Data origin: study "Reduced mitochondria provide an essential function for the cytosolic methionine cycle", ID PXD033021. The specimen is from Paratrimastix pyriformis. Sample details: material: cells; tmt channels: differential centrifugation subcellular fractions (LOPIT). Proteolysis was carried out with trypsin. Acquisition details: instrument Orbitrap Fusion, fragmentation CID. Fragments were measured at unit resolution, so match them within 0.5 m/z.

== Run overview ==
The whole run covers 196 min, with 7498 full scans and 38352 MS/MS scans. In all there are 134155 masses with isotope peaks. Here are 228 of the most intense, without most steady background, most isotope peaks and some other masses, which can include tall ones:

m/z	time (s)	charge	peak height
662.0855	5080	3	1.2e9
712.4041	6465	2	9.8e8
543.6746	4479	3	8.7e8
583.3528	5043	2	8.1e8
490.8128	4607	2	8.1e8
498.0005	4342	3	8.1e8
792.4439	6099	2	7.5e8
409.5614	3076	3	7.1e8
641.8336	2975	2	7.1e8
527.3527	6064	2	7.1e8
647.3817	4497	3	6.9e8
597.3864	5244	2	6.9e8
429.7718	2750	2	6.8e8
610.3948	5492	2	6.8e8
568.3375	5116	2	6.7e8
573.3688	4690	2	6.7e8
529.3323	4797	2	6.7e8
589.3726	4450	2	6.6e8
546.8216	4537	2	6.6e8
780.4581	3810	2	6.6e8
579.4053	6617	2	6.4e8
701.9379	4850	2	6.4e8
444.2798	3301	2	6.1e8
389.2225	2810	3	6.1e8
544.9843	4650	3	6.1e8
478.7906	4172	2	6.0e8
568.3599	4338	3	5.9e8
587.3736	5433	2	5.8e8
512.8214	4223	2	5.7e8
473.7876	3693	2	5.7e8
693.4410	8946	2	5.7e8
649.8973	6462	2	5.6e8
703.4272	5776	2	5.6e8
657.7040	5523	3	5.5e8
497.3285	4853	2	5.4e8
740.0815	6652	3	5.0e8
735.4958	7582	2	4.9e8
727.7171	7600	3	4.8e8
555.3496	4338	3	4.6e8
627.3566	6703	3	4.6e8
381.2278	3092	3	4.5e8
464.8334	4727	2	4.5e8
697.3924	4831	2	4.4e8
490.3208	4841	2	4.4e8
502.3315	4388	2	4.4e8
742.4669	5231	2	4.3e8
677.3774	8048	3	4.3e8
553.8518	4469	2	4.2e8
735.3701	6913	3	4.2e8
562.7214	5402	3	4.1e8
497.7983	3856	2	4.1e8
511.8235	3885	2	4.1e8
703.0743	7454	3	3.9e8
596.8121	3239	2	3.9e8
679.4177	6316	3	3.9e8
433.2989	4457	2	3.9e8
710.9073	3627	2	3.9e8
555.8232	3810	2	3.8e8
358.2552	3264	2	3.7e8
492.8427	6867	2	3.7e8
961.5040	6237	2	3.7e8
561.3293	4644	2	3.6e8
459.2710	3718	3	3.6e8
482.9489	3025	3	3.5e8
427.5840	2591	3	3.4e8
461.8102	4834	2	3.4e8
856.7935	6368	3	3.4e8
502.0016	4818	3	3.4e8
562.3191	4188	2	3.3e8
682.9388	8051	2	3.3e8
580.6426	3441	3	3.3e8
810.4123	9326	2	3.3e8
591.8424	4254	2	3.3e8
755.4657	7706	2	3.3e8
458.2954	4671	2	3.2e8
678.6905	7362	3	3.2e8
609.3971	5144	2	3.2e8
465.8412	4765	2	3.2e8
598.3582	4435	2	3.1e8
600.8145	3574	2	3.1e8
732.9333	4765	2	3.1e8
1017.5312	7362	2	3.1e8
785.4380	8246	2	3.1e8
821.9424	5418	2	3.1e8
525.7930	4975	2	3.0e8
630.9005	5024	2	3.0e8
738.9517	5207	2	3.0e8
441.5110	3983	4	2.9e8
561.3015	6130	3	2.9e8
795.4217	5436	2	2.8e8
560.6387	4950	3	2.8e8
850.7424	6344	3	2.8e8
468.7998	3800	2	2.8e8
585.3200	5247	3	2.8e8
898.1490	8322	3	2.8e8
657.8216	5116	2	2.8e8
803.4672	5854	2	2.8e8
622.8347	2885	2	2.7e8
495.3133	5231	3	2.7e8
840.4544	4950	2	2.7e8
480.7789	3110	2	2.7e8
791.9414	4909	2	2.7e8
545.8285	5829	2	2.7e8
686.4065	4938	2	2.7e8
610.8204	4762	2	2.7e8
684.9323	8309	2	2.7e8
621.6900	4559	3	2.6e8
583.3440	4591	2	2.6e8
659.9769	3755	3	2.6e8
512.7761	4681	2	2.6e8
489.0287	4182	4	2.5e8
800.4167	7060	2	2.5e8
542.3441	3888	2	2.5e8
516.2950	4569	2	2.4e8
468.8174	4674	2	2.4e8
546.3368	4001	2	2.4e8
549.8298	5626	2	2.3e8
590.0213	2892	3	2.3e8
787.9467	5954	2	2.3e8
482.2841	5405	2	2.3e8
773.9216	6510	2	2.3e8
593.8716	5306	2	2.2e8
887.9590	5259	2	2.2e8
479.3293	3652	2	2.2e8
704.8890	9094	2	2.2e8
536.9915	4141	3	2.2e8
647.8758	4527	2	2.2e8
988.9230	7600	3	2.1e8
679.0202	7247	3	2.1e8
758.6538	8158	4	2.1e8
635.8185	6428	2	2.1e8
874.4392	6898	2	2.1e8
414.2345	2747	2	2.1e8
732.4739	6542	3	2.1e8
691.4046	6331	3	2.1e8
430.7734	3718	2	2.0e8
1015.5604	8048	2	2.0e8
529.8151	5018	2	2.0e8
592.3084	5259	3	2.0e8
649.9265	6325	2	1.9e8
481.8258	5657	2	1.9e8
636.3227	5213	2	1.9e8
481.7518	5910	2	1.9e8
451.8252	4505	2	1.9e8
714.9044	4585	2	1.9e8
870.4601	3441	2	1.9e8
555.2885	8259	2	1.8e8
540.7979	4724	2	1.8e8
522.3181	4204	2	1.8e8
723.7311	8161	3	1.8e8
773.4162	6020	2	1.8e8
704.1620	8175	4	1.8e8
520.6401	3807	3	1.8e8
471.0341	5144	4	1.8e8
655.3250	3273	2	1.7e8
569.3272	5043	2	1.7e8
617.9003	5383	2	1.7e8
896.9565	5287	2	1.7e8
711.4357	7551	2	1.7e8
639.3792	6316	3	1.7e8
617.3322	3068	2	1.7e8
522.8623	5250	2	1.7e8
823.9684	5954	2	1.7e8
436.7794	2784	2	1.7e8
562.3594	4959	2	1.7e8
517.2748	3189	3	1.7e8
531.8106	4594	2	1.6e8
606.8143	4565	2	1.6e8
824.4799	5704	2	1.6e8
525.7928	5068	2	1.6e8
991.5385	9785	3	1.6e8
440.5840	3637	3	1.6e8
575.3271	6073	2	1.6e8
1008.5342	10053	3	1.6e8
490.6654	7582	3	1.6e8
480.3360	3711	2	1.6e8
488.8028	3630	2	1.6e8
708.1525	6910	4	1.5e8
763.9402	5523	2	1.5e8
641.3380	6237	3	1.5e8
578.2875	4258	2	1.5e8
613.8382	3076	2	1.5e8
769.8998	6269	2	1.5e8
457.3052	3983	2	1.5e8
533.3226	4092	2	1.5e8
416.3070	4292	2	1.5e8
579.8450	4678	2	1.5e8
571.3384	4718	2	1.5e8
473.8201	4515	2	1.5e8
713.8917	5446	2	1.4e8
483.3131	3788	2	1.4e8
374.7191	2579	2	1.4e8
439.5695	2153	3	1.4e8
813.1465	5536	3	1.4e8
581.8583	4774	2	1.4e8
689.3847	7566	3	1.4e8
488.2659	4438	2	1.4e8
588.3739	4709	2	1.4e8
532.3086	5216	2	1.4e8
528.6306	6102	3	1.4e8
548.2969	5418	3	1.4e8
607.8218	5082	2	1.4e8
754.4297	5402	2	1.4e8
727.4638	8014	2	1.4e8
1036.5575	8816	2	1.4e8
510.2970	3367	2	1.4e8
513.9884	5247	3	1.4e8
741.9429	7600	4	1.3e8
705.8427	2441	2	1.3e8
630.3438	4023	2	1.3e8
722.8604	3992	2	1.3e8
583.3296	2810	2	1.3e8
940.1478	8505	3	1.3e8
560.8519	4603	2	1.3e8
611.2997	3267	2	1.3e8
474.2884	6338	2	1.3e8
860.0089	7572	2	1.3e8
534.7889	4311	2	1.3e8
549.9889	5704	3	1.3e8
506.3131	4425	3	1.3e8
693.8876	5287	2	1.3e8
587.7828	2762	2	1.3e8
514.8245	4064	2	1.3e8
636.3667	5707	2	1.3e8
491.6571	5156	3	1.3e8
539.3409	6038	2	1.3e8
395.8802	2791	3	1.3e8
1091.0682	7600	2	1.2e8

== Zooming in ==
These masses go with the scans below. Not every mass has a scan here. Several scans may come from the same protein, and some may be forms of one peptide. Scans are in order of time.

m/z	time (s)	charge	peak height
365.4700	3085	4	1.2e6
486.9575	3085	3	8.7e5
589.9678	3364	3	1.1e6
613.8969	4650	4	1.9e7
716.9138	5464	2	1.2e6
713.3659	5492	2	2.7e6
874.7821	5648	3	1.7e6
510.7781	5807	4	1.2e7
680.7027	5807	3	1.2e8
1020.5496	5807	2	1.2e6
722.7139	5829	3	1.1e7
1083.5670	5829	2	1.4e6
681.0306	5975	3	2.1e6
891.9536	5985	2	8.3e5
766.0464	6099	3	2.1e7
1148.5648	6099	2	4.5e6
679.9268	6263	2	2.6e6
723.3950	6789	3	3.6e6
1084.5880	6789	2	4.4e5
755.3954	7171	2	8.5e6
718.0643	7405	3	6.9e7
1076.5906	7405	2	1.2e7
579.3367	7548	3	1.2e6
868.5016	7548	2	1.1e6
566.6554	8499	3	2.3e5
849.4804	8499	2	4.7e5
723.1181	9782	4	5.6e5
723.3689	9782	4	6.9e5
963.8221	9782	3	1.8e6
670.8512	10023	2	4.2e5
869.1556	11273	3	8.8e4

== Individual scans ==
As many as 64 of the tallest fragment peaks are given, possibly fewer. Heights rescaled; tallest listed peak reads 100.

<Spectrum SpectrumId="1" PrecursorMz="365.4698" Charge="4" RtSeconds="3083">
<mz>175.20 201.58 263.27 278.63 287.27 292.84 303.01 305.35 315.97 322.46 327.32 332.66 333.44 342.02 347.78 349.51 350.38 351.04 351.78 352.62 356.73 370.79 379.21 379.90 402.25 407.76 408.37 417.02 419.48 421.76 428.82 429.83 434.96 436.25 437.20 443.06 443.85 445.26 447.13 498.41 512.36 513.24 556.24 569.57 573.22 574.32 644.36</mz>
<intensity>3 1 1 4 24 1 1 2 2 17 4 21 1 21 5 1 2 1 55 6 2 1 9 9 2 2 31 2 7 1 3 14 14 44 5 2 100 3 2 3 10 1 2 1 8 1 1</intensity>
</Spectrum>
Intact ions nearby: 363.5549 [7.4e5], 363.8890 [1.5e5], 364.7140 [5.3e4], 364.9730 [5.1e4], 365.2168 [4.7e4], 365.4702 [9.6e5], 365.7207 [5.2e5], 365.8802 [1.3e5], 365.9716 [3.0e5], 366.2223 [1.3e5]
Potential peptides:
1. [TMT6plex]-K[TMT6plex]DIAHNFR (99%)
Fragment annotation: 443.85 -> b4²⁺, 351.78 -> b2²⁺, 436.25 -> y3, 408.37 -> b3²⁺, 287.27 -> y4²⁺, 342.02 -> b5³⁺, 322.46 -> y2 or y5²⁺, 434.96 -> b4-H2O²⁺, 512.36 -> b5²⁺, 379.21 -> y6²⁺, 573.22 -> y4, 437.20 -> y3 13C, 175.20 -> y1, 574.32 -> y4 13C

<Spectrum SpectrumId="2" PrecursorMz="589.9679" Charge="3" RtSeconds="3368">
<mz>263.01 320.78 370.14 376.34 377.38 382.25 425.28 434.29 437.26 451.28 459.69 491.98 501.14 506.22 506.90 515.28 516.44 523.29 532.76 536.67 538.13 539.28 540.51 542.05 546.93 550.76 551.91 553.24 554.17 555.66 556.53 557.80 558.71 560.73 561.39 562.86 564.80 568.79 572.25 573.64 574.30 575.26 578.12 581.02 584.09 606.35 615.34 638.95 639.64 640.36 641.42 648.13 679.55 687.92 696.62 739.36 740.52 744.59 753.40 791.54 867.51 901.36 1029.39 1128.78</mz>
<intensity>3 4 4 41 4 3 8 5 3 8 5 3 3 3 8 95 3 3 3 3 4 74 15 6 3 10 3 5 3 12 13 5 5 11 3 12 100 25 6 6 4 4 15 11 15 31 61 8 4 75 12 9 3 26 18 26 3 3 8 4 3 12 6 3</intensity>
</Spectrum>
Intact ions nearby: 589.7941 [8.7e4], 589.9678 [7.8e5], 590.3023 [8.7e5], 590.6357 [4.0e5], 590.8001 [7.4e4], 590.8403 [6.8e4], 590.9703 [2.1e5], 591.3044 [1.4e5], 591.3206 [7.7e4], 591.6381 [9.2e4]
Potential peptides:
1. M[Oxidation]DNDRPGVQVTYK[TMT6plex] (99%)
Fragment annotation: 564.80 -> b10²⁺, 515.28 -> b9²⁺, 640.36 -> y3, 539.28 -> y2, 615.34 -> b11²⁺, 376.34 -> y1, 606.35 -> b11-H2O²⁺, 739.36 -> y4, 696.62 -> y10²⁺ or b12²⁺, 584.09 -> precursor-H2O³⁺, 641.42 -> y3 13C, 901.36 -> b8, 555.66 -> b10-H2O²⁺, 560.73 -> y8²⁺, 648.13 -> b5, 451.28 -> b8²⁺, 638.95 -> y9²⁺, 753.40 -> y11²⁺, 1029.39 -> b9, 434.29 -> y5²⁺, 320.78 -> y3²⁺, 377.38 -> y1 13C, 867.51 -> y5, 740.52 -> y4 13C, 263.01 -> b2

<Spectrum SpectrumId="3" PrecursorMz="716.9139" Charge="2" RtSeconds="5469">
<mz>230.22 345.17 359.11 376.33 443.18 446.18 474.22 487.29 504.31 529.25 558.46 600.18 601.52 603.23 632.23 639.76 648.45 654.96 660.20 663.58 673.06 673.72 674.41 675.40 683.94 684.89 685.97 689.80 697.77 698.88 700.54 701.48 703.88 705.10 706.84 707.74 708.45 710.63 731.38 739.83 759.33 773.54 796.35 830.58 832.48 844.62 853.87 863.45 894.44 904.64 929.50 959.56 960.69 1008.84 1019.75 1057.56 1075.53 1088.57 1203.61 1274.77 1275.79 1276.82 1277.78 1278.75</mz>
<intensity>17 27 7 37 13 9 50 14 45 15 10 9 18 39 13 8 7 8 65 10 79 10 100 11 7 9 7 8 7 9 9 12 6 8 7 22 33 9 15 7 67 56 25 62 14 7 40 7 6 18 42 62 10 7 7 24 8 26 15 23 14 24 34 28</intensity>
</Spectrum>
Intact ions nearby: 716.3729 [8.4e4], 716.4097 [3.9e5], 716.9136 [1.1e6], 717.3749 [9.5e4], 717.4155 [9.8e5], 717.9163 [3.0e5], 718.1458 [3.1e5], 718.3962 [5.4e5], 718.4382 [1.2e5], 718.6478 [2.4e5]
Potential peptides:
1. [TMT6plex]-DEWVAVQK[TMT6plex] (99%)
Fragment annotation: 674.41 -> y4, 759.33 -> b4, 660.20 -> b3, 959.56 -> y6, 773.54 -> y5, 474.22 -> b2, 504.31 -> y2, 929.50 -> b6, 603.23 -> y3, 376.33 -> y1, 345.17 -> b1, 1088.57 -> y7, 1057.56 -> b7, 707.74 -> precursor-H2O²⁺, 731.38 -> a4, 487.29 -> y2-NH3, 632.23 -> a3, 675.40 -> y4 13C, 960.69 -> y6 13C, 446.18 -> a2, 359.11 -> y1-NH3

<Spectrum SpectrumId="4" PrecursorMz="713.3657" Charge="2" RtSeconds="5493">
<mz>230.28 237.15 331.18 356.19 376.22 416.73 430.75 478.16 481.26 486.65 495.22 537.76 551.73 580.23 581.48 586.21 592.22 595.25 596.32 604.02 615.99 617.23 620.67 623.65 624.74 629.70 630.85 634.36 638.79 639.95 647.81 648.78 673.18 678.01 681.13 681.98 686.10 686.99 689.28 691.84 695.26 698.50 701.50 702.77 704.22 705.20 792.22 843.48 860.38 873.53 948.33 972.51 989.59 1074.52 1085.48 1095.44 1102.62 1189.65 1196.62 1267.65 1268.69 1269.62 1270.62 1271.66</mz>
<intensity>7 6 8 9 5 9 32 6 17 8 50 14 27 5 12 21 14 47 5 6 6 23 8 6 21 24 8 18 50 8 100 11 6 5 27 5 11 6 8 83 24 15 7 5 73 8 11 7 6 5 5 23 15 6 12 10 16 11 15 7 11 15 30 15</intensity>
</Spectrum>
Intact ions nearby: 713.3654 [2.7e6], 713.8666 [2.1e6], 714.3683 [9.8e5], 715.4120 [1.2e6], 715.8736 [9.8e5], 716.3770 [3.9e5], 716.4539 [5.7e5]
Potential peptides:
1. [TMT6plex]-TFRPEEISSM (99%)
Fragment annotation: 704.22 -> precursor-H2O²⁺, 638.79 -> b9²⁺, 495.22 -> b6²⁺, 595.25 -> b8²⁺, 430.75 -> b5²⁺, 695.26 -> y6, 617.23 -> b3-NH3, 972.51 -> b6-NH3, 634.36 -> b3, 1102.62 -> b7, 989.59 -> b6, 1085.48 -> b7-NH3, 1189.65 -> b8, 792.22 -> y7, 1095.44 -> y9, 331.18 -> b1, 843.48 -> b5-NH3, 237.15 -> y2, 1074.52 -> a7, 478.16 -> b2, 860.38 -> b5, 948.33 -> y8

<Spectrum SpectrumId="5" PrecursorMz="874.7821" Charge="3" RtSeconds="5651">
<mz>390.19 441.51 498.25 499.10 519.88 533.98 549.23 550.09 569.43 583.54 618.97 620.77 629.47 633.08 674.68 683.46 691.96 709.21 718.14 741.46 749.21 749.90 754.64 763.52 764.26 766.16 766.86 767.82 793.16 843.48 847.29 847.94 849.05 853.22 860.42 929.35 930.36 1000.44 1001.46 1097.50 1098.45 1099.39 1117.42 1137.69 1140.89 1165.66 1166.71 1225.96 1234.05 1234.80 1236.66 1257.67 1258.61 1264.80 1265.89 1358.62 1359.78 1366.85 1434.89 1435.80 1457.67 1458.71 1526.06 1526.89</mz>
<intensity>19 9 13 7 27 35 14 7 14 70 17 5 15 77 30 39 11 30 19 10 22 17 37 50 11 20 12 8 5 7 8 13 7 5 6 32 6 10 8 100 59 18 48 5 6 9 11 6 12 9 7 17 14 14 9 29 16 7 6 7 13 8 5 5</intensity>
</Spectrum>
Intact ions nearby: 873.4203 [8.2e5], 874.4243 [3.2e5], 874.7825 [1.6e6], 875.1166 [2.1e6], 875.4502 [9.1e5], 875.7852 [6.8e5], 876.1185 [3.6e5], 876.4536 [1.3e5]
Potential peptides:
1. [TMT6plex]-LGRPVENAVVTC[Carbamidomethyl]PAYFNDSQR (99%)
Fragment annotation: 1097.50 -> y9, 633.08 -> b10²⁺, 583.54 -> b9²⁺, 1098.45 -> y9 13C, 763.52 -> b12²⁺, 1117.42 -> b18²⁺, 683.46 -> b11²⁺, 754.64 -> b12-H2O²⁺, 533.98 -> b8²⁺, 929.35 -> y7, 674.68 -> b11-H2O²⁺, 1358.62 -> y11, 766.16 -> y6, 390.19 -> y3, 1257.67 -> y10, 1359.78 -> y11 13C, 629.47 -> y10²⁺, 1264.80 -> b10, 1258.61 -> y10 13C, 549.23 -> y9²⁺, 847.94 -> b14²⁺, 498.25 -> b7²⁺, 1457.67 -> y12, 1000.44 -> y8, 441.51 -> b6²⁺, 1265.89 -> b10 13C, 1165.66 -> b9, 1001.46 -> y8 13C, 1458.71 -> y12 13C, 930.36 -> y7 13C, 1140.89 -> y20²⁺, 1526.89 -> b12 13C, 1137.69 -> a9, 1526.06 -> b12

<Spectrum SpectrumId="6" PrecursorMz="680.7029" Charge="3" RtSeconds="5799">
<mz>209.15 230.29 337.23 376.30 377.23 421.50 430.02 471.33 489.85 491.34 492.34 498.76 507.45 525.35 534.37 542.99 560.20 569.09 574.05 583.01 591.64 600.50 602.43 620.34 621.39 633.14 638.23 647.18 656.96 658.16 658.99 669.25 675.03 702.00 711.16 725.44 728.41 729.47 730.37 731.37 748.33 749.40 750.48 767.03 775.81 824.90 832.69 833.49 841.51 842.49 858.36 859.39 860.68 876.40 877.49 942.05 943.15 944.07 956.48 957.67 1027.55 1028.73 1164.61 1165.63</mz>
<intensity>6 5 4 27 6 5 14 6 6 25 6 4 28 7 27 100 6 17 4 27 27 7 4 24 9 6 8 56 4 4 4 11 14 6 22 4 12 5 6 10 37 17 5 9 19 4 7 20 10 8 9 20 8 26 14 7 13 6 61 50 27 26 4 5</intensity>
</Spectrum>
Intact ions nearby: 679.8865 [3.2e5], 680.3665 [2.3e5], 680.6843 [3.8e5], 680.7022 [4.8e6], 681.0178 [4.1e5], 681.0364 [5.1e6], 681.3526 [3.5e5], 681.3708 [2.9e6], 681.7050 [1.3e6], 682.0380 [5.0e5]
Potential peptides:
1. [TMT6plex]-GALAWLDAHQQEDK[TMT6plex] (99%)
Fragment annotation: 542.99 -> y7²⁺, 956.48 -> b7, 647.18 -> b10²⁺, 748.33 -> y4, 507.45 -> y6²⁺, 583.01 -> b9²⁺, 376.30 -> y1, 1027.55 -> b8, 876.40 -> y5, 491.34 -> y2, 620.34 -> y3, 711.16 -> b11²⁺, 859.39 -> y5-NH3, 775.81 -> b12²⁺, 749.40 -> y4 13C, 675.03 -> precursor-H2O³⁺, 728.41 -> b5, 731.37 -> y4-NH3, 841.51 -> b6, 858.36 -> y5-H2O, 621.39 -> y3 13C, 600.50 -> y8²⁺, 730.37 -> y4-H2O, 492.34 -> y2 13C, 702.00 -> b11-H2O²⁺, 471.33 -> b3, 377.23 -> y1 13C, 729.47 -> b5 13C, 656.96 -> y9²⁺, 1164.61 -> b9

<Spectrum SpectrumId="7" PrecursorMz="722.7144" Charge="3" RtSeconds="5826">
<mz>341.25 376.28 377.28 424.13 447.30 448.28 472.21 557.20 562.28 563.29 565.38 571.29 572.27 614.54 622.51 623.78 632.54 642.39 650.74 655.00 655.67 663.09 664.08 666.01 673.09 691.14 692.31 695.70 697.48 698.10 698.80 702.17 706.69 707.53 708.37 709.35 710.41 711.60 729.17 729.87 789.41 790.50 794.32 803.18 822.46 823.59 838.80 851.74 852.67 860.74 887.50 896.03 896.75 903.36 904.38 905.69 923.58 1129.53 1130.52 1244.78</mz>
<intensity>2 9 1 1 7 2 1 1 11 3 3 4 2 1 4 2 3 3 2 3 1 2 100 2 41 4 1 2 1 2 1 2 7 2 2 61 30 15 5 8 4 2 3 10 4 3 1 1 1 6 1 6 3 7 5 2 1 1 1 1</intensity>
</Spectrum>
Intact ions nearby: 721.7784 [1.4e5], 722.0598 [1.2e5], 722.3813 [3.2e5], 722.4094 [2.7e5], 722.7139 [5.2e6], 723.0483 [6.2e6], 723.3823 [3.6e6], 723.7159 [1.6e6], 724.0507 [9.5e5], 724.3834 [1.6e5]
Potential peptides:
1. [TMT6plex]-NQVAM[Oxidation]NPENTIFDAK[TMT6plex] (99%)
Fragment annotation: 664.08 -> b10-H2O²⁺, 709.35 -> y4, 673.09 -> b10²⁺, 710.41 -> y4 13C, 562.28 -> y3, 803.18 -> b12²⁺, 376.28 -> y1, 447.30 -> y2, 903.36 -> b6, 896.03 -> b14²⁺, 904.38 -> b6 13C, 789.41 -> b5, 571.29 -> b3, 822.46 -> y5, 622.51 -> b9²⁺, 642.39 -> b4, 565.38 -> b8²⁺, 632.54 -> y9²⁺, 563.29 -> y3 13C, 823.59 -> y5 13C, 790.50 -> b5 13C, 448.28 -> y2 13C, 572.27 -> b3 13C, 377.28 -> y1 13C, 1129.53 -> b8

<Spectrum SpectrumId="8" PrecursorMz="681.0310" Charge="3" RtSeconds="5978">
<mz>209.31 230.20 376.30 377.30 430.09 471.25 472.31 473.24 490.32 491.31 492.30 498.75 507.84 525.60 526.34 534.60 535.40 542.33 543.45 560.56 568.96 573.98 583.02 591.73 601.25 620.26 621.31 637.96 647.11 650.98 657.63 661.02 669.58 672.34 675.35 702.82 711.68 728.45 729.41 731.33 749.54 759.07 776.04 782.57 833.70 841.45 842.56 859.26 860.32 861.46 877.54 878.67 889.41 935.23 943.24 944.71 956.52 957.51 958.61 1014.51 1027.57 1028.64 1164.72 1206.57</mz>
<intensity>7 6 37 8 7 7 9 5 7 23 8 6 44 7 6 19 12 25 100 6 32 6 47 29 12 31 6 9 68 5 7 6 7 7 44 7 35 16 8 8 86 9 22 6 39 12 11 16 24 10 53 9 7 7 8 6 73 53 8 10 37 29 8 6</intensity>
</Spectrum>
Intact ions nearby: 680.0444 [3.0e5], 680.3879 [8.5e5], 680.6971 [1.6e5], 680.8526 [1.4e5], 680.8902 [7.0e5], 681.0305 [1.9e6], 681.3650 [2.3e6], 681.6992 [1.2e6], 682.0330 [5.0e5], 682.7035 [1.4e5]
Against scan 6, this peptide measures about 0.98 Da heavier. The peaks in common include scan 6's b9²⁺, b10²⁺, b12²⁺, y1, y2, y3, y6²⁺ and y7²⁺.
Potential peptides:
1. [TMT6plex]-GALAWLDAHQQ[Deamidated]EDK[TMT6plex] (95%)
Fragment annotation: 543.45 -> y7²⁺, 749.54 -> y4, 956.52 -> b7, 647.11 -> b10²⁺, 877.54 -> y5, 957.51 -> b7 13C, 583.02 -> b9²⁺, 675.35 -> precursor-H2O³⁺, 507.84 -> y6²⁺, 833.70 -> b13²⁺, 1027.57 -> b8, 376.30 -> y1, 711.68 -> b11²⁺, 620.26 -> y3, 1028.64 -> b8 13C, 542.33 -> b4, 491.31 -> y2, 776.04 -> b12²⁺, 728.45 -> b5, 841.45 -> b6, 601.25 -> y8²⁺, 1014.51 -> y6, 637.96 -> b10-H2O²⁺, 878.67 -> y5 13C, 492.30 -> y2 13C, 731.33 -> y4-H2O, 1164.72 -> b9, 729.41 -> b5 13C, 377.30 -> y1 13C, 471.25 -> b3, 657.63 -> y9²⁺, 621.31 -> y3 13C, 573.98 -> b9-H2O²⁺

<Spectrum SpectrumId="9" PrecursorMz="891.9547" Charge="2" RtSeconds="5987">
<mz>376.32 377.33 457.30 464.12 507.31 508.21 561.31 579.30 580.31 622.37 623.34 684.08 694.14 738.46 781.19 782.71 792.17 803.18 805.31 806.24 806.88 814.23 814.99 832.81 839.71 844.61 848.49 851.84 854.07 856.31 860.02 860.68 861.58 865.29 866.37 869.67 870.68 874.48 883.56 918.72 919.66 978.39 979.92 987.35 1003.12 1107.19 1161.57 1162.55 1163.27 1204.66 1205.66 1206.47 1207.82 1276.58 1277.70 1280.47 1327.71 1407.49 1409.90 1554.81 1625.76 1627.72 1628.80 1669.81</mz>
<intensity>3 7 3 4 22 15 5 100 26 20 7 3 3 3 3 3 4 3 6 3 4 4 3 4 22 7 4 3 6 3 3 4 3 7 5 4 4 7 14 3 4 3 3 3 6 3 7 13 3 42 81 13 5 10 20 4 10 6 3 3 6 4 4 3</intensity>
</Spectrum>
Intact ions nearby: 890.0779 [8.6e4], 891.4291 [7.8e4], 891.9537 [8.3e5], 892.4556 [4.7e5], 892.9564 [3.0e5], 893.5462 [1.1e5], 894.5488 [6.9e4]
Potential peptides:
1. [TMT6plex]-FSDPEIQN[Deamidated]DMK[TMT6plex] (85%)
2. [TMT6plex]-FSDPEIQ[Deamidated]NDMK[TMT6plex] (10%)
The site of the modification is ambiguous.
Fragment annotation, taking the likeliest candidate: 579.30 -> b3, 1204.66 -> y8, 580.31 -> b3 13C, 507.31 -> y2, 622.37 -> y3, 1276.58 -> b9, 623.34 -> y3 13C, 1161.57 -> b8, 377.33 -> b1, 805.31 -> b5, 1407.49 -> b10, 561.31 -> b3-H2O, 848.49 -> y5-NH3, 376.32 -> y1, 806.24 -> b5 13C

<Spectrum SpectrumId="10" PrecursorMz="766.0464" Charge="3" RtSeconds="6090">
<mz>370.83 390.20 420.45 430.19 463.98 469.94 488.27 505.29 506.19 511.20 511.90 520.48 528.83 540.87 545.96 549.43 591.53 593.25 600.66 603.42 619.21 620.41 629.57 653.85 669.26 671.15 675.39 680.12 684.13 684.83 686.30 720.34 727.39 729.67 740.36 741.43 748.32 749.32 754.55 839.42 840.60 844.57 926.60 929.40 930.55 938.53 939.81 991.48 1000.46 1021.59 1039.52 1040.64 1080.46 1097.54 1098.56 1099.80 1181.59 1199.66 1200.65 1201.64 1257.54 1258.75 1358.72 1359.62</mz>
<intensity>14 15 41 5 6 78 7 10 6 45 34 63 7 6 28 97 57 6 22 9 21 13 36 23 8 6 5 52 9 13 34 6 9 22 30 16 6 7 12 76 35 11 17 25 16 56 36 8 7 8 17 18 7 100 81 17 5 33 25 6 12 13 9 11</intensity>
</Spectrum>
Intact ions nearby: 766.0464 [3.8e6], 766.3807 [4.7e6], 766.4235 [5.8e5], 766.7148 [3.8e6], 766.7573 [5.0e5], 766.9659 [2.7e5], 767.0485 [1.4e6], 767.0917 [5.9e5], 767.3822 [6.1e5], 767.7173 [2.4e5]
Compared with scan 5, this peptide measures about 326.21 Da lighter. The peaks in common include scan 5's y3, y7, y8, y9, y9²⁺, y10 and y10²⁺. Moved by the same mass, divided by the ion's charge: scan 5's b8²⁺ to 370.83 (b5²⁺ here), b10 to 938.53 (b7 here), b10²⁺ to 469.94 (b7²⁺ here), b11²⁺ to 520.48 (b8²⁺ here), b12 to 1199.66 (b9 here).
Potential peptides:
1. [TMT6plex]-PVENAVVTC[Carbamidomethyl]PAYFNDSQR (99%)
Fragment annotation: 1097.54 -> y9, 549.43 -> y9²⁺, 1098.56 -> y9 13C, 469.94 -> b7²⁺, 839.42 -> b6 or b13²⁺, 520.48 -> b8²⁺, 591.53 -> b9-H2O²⁺, 938.53 -> b7, 680.12 -> y11²⁺, 629.57 -> y10²⁺, 1199.66 -> b9, 740.36 -> b5, 1200.65 -> b9 13C, 929.40 -> y7, 729.67 -> y12²⁺, 600.66 -> b9²⁺, 619.21 -> y5, 1039.52 -> b8, 741.43 -> b5 13C, 930.55 -> y7 13C, 390.20 -> y3, 370.83 -> b5²⁺, 684.83 -> b11²⁺, 1257.54 -> y10, 505.29 -> y4, 669.26 -> b4, 1021.59 -> b8-H2O, 749.32 -> y6-NH3, 488.27 -> y4-NH3, 1080.46 -> y9-NH3, 1000.46 -> y8, 748.32 -> y6-H2O, 720.34 -> y12-H2O²⁺, 675.39 -> b11-H2O²⁺, 1181.59 -> b9-H2O

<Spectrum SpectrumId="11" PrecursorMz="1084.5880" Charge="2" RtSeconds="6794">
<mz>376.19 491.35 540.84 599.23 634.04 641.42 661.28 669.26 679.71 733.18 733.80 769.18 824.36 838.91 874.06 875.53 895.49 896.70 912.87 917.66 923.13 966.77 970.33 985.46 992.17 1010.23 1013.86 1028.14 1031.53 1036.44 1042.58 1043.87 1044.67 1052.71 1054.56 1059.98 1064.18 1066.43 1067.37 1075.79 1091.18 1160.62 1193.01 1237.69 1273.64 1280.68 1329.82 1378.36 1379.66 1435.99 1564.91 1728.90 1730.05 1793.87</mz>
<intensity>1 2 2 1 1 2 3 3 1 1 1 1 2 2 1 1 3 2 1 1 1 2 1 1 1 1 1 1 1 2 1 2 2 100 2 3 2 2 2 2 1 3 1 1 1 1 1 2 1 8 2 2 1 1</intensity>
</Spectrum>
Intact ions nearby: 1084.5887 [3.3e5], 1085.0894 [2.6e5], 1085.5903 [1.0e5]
Potential peptides:
1. [TMT6plex]-M[Oxidation]INEPTASAIAYGLDK[TMT6plex] (90%)
Fragment annotation: 1435.99 -> y12, 895.49 -> y6, 1160.62 -> b9, 824.36 -> y5, 491.35 -> y2

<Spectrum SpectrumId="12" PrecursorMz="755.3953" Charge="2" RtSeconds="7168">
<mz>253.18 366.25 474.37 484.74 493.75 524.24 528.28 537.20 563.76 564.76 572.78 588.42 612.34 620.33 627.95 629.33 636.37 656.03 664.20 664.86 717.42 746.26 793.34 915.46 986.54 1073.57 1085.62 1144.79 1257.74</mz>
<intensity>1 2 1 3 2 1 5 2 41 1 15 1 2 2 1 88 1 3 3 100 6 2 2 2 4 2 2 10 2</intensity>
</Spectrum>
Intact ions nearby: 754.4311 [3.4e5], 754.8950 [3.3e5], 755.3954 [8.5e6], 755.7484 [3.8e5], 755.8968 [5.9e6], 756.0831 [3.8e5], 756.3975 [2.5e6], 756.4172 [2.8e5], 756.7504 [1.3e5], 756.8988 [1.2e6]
Potential peptides:
1. [TMT6plex]-MINEPTASAIAY (90%)
Fragment annotation: 572.78 -> b9²⁺, 1144.79 -> b9, 717.42 -> b4, 986.54 -> b7, 1073.57 -> b8, 1257.74 -> b10, 793.34 -> y8, 915.46 -> b6, 366.25 -> y3, 253.18 -> y2

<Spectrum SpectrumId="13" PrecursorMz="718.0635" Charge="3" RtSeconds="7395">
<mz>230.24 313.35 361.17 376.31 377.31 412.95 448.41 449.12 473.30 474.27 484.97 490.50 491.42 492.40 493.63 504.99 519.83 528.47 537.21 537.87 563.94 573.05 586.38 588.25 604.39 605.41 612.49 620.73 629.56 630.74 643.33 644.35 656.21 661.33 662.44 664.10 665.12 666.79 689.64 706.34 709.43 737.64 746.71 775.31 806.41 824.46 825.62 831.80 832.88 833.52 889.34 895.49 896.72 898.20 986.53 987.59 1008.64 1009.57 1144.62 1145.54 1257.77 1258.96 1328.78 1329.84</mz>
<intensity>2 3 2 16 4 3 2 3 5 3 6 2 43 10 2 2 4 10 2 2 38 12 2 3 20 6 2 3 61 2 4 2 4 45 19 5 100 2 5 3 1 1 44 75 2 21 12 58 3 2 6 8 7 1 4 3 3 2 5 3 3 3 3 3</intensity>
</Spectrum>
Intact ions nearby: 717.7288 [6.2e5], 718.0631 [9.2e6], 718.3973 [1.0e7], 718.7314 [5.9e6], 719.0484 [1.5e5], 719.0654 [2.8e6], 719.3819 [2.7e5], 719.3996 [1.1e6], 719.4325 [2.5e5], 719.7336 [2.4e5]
Against scan 11, this peptide measures about 15.99 Da lighter. Recurring here: that scan's y2, y5 and y6. Moved by the same mass: scan 11's b9 to 1144.62.
Potential peptides:
1. [TMT6plex]-MINEPTASAIAYGLDK[TMT6plex] (99%)
Fragment annotation: 665.12 -> b11²⁺, 775.31 -> b13²⁺, 629.56 -> b10²⁺, 831.80 -> b14²⁺, 661.33 -> y4, 746.71 -> b12²⁺, 491.42 -> y2, 563.94 -> b9-H2O²⁺, 824.46 -> y5, 604.39 -> y3, 662.44 -> y4 13C, 376.31 -> y1, 573.05 -> b9²⁺, 825.62 -> y5 13C, 492.40 -> y2 13C, 528.47 -> b8-H2O²⁺, 895.49 -> y6, 605.41 -> y3 13C, 473.30 -> y2-H2O, 1144.62 -> b9, 643.33 -> y4-H2O, 986.53 -> b7, 377.31 -> y1 13C, 1145.54 -> b9 13C, 412.95 -> y5²⁺, 1328.78 -> b11, 588.25 -> b3, 1008.64 -> y7, 987.59 -> b7 13C, 1257.77 -> b10, 1329.84 -> b11 13C, 504.99 -> y7²⁺, 537.21 -> b8²⁺, 644.35 -> y4-H2O 13C, 1009.57 -> y7 13C

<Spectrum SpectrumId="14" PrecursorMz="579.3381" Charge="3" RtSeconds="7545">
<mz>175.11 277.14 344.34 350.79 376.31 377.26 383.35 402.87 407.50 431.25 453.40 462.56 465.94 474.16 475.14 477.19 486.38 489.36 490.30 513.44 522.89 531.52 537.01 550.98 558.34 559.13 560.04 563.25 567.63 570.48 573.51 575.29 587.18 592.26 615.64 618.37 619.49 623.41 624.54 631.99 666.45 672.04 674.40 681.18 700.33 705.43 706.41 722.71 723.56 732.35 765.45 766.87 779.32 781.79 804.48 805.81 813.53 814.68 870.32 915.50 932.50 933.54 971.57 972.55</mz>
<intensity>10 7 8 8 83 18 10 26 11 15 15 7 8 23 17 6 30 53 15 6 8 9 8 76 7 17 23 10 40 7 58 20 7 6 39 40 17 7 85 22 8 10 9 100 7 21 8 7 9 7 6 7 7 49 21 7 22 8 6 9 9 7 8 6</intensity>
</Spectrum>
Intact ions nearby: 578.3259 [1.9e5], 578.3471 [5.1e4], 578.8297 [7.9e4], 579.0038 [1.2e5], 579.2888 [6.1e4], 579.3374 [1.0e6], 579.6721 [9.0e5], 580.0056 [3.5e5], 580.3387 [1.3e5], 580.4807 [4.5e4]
Potential peptides:
1. [TMT6plex]-ENNLLGTFELK[TMT6plex] (99%)
Fragment annotation: 681.18 -> b10²⁺, 624.54 -> b9²⁺, 376.31 -> y1, 550.98 -> b8-H2O²⁺, 573.51 -> precursor-H2O³⁺, 489.36 -> y2, 618.37 -> y3, 615.64 -> b9-H2O²⁺, 486.38 -> b7²⁺, 560.04 -> b8²⁺, 813.53 -> b5, 575.29 -> y8²⁺, 377.26 -> y1 13C, 619.49 -> y3 13C, 490.30 -> y2 13C, 453.40 -> y6-H2O²⁺, 407.50 -> b5²⁺, 383.35 -> y4²⁺, 672.04 -> b10-H2O²⁺, 971.57 -> b7, 814.68 -> b5 13C, 587.18 -> b3, 700.33 -> b4, 462.56 -> y6²⁺, 623.41 -> y9-H2O²⁺, 765.45 -> y4, 870.32 -> b6, 972.55 -> b7 13C

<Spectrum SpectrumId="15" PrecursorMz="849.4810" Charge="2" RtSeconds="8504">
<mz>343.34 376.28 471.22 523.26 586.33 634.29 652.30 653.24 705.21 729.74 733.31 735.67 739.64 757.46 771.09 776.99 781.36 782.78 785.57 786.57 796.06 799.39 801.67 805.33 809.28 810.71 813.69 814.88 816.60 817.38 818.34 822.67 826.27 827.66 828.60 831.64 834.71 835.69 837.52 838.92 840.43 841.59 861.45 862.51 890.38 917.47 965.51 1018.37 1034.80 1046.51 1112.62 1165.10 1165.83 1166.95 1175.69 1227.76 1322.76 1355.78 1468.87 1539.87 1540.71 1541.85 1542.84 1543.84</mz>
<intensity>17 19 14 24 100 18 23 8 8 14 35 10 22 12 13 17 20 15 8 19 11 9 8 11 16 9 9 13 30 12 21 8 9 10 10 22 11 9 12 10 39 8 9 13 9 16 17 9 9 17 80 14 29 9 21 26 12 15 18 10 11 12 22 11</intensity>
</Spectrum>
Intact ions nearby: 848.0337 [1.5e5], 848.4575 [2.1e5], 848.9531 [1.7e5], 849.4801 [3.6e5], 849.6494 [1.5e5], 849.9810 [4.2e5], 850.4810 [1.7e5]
Potential peptides:
1. [TMT6plex]-LQDFLAEEFK[TMT6plex] (99%)
Fragment annotation: 586.33 -> b3, 1112.62 -> y7, 840.43 -> precursor-H2O²⁺, 733.31 -> b4, 523.26 -> y2, 652.30 -> y3, 1175.69 -> b8, 781.36 -> y4, 376.28 -> y1, 634.29 -> y3-H2O, 1046.51 -> b7, 343.34 -> b1, 965.51 -> y6, 917.47 -> b6, 1355.78 -> y9, 471.22 -> b2, 1322.76 -> b9, 653.24 -> y3 13C, 705.21 -> a4

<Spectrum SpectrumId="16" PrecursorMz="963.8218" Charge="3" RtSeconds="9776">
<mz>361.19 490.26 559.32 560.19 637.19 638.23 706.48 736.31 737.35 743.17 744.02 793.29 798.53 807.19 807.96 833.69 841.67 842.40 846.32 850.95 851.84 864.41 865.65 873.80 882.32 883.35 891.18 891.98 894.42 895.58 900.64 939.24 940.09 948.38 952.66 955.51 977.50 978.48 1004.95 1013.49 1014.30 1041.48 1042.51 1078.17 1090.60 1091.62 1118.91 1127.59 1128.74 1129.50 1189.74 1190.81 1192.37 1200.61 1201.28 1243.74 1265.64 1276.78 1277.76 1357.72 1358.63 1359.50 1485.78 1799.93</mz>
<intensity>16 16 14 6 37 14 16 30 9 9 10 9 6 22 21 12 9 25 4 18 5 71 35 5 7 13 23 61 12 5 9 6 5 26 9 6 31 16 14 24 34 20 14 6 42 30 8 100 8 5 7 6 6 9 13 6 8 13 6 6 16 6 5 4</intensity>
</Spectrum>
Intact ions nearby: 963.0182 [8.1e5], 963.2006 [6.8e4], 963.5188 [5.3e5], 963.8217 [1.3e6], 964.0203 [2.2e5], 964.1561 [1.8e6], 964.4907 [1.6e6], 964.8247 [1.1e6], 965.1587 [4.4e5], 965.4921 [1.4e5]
Potential peptides:
1. [TMT6plex]-SEIFSTFSDNQQSVLIQVFEGER (99%)
Fragment annotation: 864.41 -> y7, 1090.60 -> y9, 637.19 -> y5, 977.50 -> y8, 736.31 -> y6, 1091.62 -> y9 13C, 1013.49 -> b16²⁺, 807.19 -> b12²⁺, 1041.48 -> b7, 850.95 -> b13²⁺, 490.26 -> y4, 978.48 -> y8 13C, 706.48 -> b4, 361.19 -> y3, 1358.63 -> b22²⁺, 638.23 -> y5 13C, 1042.51 -> b7 13C, 559.32 -> b3, 1276.78 -> y11, 894.42 -> b6, 737.35 -> y6 13C, 900.64 -> b14²⁺, 793.29 -> b5, 743.17 -> b11²⁺, 1200.61 -> b19²⁺, 1265.64 -> b20²⁺, 1189.74 -> y10, 1190.81 -> y10 13C, 1277.76 -> y11 13C, 798.53 -> b12-H2O²⁺, 1357.72 -> b10, 1243.74 -> b9, 560.19 -> b3 13C, 1485.78 -> b11, 895.58 -> b6 13C, 846.32 -> y7-H2O, 1799.93 -> b14

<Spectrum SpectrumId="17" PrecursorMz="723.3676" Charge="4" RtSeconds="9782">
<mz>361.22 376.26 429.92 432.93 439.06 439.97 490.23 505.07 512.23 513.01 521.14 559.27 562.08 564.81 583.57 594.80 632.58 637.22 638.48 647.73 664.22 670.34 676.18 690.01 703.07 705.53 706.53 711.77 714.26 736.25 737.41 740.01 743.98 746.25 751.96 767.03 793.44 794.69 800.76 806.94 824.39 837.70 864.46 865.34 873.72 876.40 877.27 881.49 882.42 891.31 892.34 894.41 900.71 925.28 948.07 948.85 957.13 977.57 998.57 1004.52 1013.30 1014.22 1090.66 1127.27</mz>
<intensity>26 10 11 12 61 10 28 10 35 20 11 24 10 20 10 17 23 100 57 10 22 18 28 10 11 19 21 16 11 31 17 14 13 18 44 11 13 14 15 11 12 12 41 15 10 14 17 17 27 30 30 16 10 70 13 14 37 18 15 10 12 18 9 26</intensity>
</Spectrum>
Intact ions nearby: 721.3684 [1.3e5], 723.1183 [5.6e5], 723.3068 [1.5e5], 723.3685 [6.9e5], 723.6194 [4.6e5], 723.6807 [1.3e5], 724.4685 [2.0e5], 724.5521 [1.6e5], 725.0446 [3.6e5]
Potential peptides:
1. [TMT6plex]-SEIFSTFSDNQQSVLIQVFEGER with an M+1 precursor (95%)
Fragment annotation: 637.22 -> y5, 925.28 -> y16²⁺, 864.46 -> y7, 957.13 -> b15²⁺, 736.25 -> y6, 490.23 -> y4, 361.22 -> y3, 1127.27 -> b18²⁺, 559.27 -> b3, 706.53 -> b4, 977.57 -> y8, 881.49 -> y15²⁺, 737.41 -> y6 13C, 894.41 -> b6, 865.34 -> y7 13C, 998.57 -> y17²⁺, 876.40 -> b6-H2O, 793.44 -> b5, 432.93 -> y7²⁺, 767.03 -> y13²⁺, 703.07 -> y12²⁺, 900.71 -> b14²⁺, 1090.66 -> y9

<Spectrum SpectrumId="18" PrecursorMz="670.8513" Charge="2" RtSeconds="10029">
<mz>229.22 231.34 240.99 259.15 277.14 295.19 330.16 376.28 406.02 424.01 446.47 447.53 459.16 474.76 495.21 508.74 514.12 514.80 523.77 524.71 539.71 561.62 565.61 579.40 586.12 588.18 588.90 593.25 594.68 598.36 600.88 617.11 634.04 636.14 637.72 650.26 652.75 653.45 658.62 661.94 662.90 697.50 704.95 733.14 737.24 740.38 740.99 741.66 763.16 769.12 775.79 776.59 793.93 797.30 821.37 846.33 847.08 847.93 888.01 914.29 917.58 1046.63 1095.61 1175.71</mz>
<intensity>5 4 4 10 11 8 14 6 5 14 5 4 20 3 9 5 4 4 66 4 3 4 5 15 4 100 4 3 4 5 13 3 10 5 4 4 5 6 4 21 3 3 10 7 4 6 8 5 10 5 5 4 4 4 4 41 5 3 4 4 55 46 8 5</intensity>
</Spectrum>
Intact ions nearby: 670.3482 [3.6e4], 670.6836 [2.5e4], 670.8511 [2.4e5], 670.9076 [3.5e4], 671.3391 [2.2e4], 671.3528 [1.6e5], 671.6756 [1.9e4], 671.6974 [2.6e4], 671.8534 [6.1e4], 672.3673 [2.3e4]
Against scan 15, this peptide measures about 357.26 Da lighter. The peaks in common include scan 15's b6, b7 and b8. Shifted by that mass: that scan's y3 to 295.19 (y2 here), y4 to 424.01 (y3 here).
Potential peptides:
1. [TMT6plex]-LQDFLAEEF (99%)
Fragment annotation: 917.58 -> b6, 1046.63 -> b7, 846.33 -> b5, 661.94 -> precursor-H2O²⁺, 424.01 -> y3, 277.14 -> y2-H2O, 495.21 -> y4, 295.19 -> y2, 1175.71 -> b8

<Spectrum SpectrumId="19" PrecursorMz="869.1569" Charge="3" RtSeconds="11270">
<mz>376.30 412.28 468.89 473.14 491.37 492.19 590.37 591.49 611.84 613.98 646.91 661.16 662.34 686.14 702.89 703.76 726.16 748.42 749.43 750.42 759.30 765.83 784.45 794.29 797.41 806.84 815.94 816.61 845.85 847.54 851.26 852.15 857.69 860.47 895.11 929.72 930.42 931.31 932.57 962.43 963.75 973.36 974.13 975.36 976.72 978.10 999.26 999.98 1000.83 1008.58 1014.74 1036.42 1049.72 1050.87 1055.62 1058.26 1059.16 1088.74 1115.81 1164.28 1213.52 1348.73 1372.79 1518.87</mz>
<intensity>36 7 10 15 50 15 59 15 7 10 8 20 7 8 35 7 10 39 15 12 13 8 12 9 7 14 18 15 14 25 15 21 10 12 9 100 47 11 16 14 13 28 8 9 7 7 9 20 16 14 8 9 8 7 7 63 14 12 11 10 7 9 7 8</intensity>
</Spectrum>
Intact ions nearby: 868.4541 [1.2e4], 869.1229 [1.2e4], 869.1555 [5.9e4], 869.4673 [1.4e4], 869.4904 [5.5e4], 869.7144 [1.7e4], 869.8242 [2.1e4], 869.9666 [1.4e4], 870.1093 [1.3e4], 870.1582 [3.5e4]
Potential peptides:
1. [TMT6plex]-IEVTFDIDANGILQVSAVDK[TMT6plex] (90%)
Fragment annotation: 929.72 -> b15²⁺, 1058.26 -> b18²⁺, 590.37 -> y3, 491.37 -> y2, 748.42 -> y5, 376.30 -> y1, 702.89 -> b11²⁺, 973.36 -> b16²⁺, 847.54 -> y6, 815.94 -> b13²⁺, 749.43 -> y5 13C, 492.19 -> y2 13C, 591.49 -> y3 13C, 1008.58 -> b17²⁺, 759.30 -> b12²⁺, 1088.74 -> y8, 1115.81 -> b19²⁺, 1372.79 -> y11

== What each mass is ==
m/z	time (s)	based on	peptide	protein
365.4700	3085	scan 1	[TMT6plex]-K[TMT6plex]DIAHNFR	Heat shock cognate 70 kDa protein (A0ABQ8ULX2)
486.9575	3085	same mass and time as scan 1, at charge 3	[TMT6plex]-K[TMT6plex]DIAHNFR	Heat shock cognate 70 kDa protein (A0ABQ8ULX2)
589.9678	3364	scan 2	M[Oxidation]DNDRPGVQVTYK[TMT6plex]	Heat shock cognate 70 kDa protein (A0ABQ8ULX2)
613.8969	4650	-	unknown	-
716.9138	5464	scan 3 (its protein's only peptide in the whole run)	[TMT6plex]-DEWVAVQK[TMT6plex]	SET domain-containing protein (A0ABQ8UWG2) (rests on one peptide)
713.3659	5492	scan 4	[TMT6plex]-TFRPEEISSM	Heat shock cognate 70 kDa protein (A0ABQ8ULX2)
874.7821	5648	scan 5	[TMT6plex]-LGRPVENAVVTC[Carbamidomethyl]PAYFNDSQR	Heat shock cognate 70 kDa protein (A0ABQ8ULX2)
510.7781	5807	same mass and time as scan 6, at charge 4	[TMT6plex]-GALAWLDAHQQEDK[TMT6plex]	Heat shock cognate 70 kDa protein (A0ABQ8ULX2)
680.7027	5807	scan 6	[TMT6plex]-GALAWLDAHQQEDK[TMT6plex]	Heat shock cognate 70 kDa protein (A0ABQ8ULX2)
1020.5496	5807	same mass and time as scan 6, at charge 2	[TMT6plex]-GALAWLDAHQQEDK[TMT6plex]	Heat shock cognate 70 kDa protein (A0ABQ8ULX2)
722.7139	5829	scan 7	[TMT6plex]-NQVAM[Oxidation]NPENTIFDAK[TMT6plex]	Heat shock cognate 70 kDa protein (A0ABQ8ULX2)
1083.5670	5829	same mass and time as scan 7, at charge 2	[TMT6plex]-NQVAM[Oxidation]NPENTIFDAK[TMT6plex]	Heat shock cognate 70 kDa protein (A0ABQ8ULX2)
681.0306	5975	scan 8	[TMT6plex]-GALAWLDAHQQ[Deamidated]EDK[TMT6plex]	Heat shock cognate 70 kDa protein (A0ABQ8ULX2)
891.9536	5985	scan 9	[TMT6plex]-FSDPEIQN[Deamidated]DMK[TMT6plex] (site uncertain)	Heat shock cognate 70 kDa protein (A0ABQ8ULX2)
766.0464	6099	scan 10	[TMT6plex]-PVENAVVTC[Carbamidomethyl]PAYFNDSQR	Heat shock cognate 70 kDa protein (A0ABQ8ULX2)
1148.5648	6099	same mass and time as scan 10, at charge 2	[TMT6plex]-PVENAVVTC[Carbamidomethyl]PAYFNDSQR	Heat shock cognate 70 kDa protein (A0ABQ8ULX2)
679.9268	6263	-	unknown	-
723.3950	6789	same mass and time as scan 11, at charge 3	[TMT6plex]-M[Oxidation]INEPTASAIAYGLDK[TMT6plex]	Heat shock cognate 70 kDa protein (A0ABQ8ULX2)
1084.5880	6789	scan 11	[TMT6plex]-M[Oxidation]INEPTASAIAYGLDK[TMT6plex]	Heat shock cognate 70 kDa protein (A0ABQ8ULX2)
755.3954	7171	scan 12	[TMT6plex]-MINEPTASAIAY	Heat shock cognate 70 kDa protein (A0ABQ8ULX2)
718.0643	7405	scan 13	[TMT6plex]-MINEPTASAIAYGLDK[TMT6plex]	Heat shock cognate 70 kDa protein (A0ABQ8ULX2)
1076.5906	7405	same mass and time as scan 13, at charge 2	[TMT6plex]-MINEPTASAIAYGLDK[TMT6plex]	Heat shock cognate 70 kDa protein (A0ABQ8ULX2)
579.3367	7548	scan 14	[TMT6plex]-ENNLLGTFELK[TMT6plex]	Heat shock cognate 70 kDa protein (A0ABQ8ULX2)
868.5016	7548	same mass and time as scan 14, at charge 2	[TMT6plex]-ENNLLGTFELK[TMT6plex]	Heat shock cognate 70 kDa protein (A0ABQ8ULX2)
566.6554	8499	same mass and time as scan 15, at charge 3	[TMT6plex]-LQDFLAEEFK[TMT6plex]	Heat shock cognate 70 kDa protein (A0ABQ8ULX2)
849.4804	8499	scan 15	[TMT6plex]-LQDFLAEEFK[TMT6plex]	Heat shock cognate 70 kDa protein (A0ABQ8ULX2)
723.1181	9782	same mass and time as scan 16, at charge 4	[TMT6plex]-SEIFSTFSDNQQSVLIQVFEGER	Heat shock cognate 70 kDa protein (A0ABQ8ULX2)
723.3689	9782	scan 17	[TMT6plex]-SEIFSTFSDNQQSVLIQVFEGER with an M+1 precursor	Heat shock cognate 70 kDa protein (A0ABQ8ULX2)
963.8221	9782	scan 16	[TMT6plex]-SEIFSTFSDNQQSVLIQVFEGER	Heat shock cognate 70 kDa protein (A0ABQ8ULX2)
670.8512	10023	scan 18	[TMT6plex]-LQDFLAEEF	Heat shock cognate 70 kDa protein (A0ABQ8ULX2)
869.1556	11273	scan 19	[TMT6plex]-IEVTFDIDANGILQVSAVDK[TMT6plex]	Heat shock cognate 70 kDa protein (A0ABQ8ULX2)

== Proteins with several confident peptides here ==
- Scans 1, 2, 4, 5, 6, 7, 8, 9, 10, 11, 12, 13, 14, 15, 16, 17, 18 and 19: 15 peptides of Heat shock cognate 70 kDa protein (PAPYR_3570, A0ABQ8ULX2). These scans cover residues 60-74, 81-91, 100-112, 117-126, 139-159, 176-191, 241-250, 255-262, 429-451, 456-466, 478-497 and 580-593 of its 674 residues.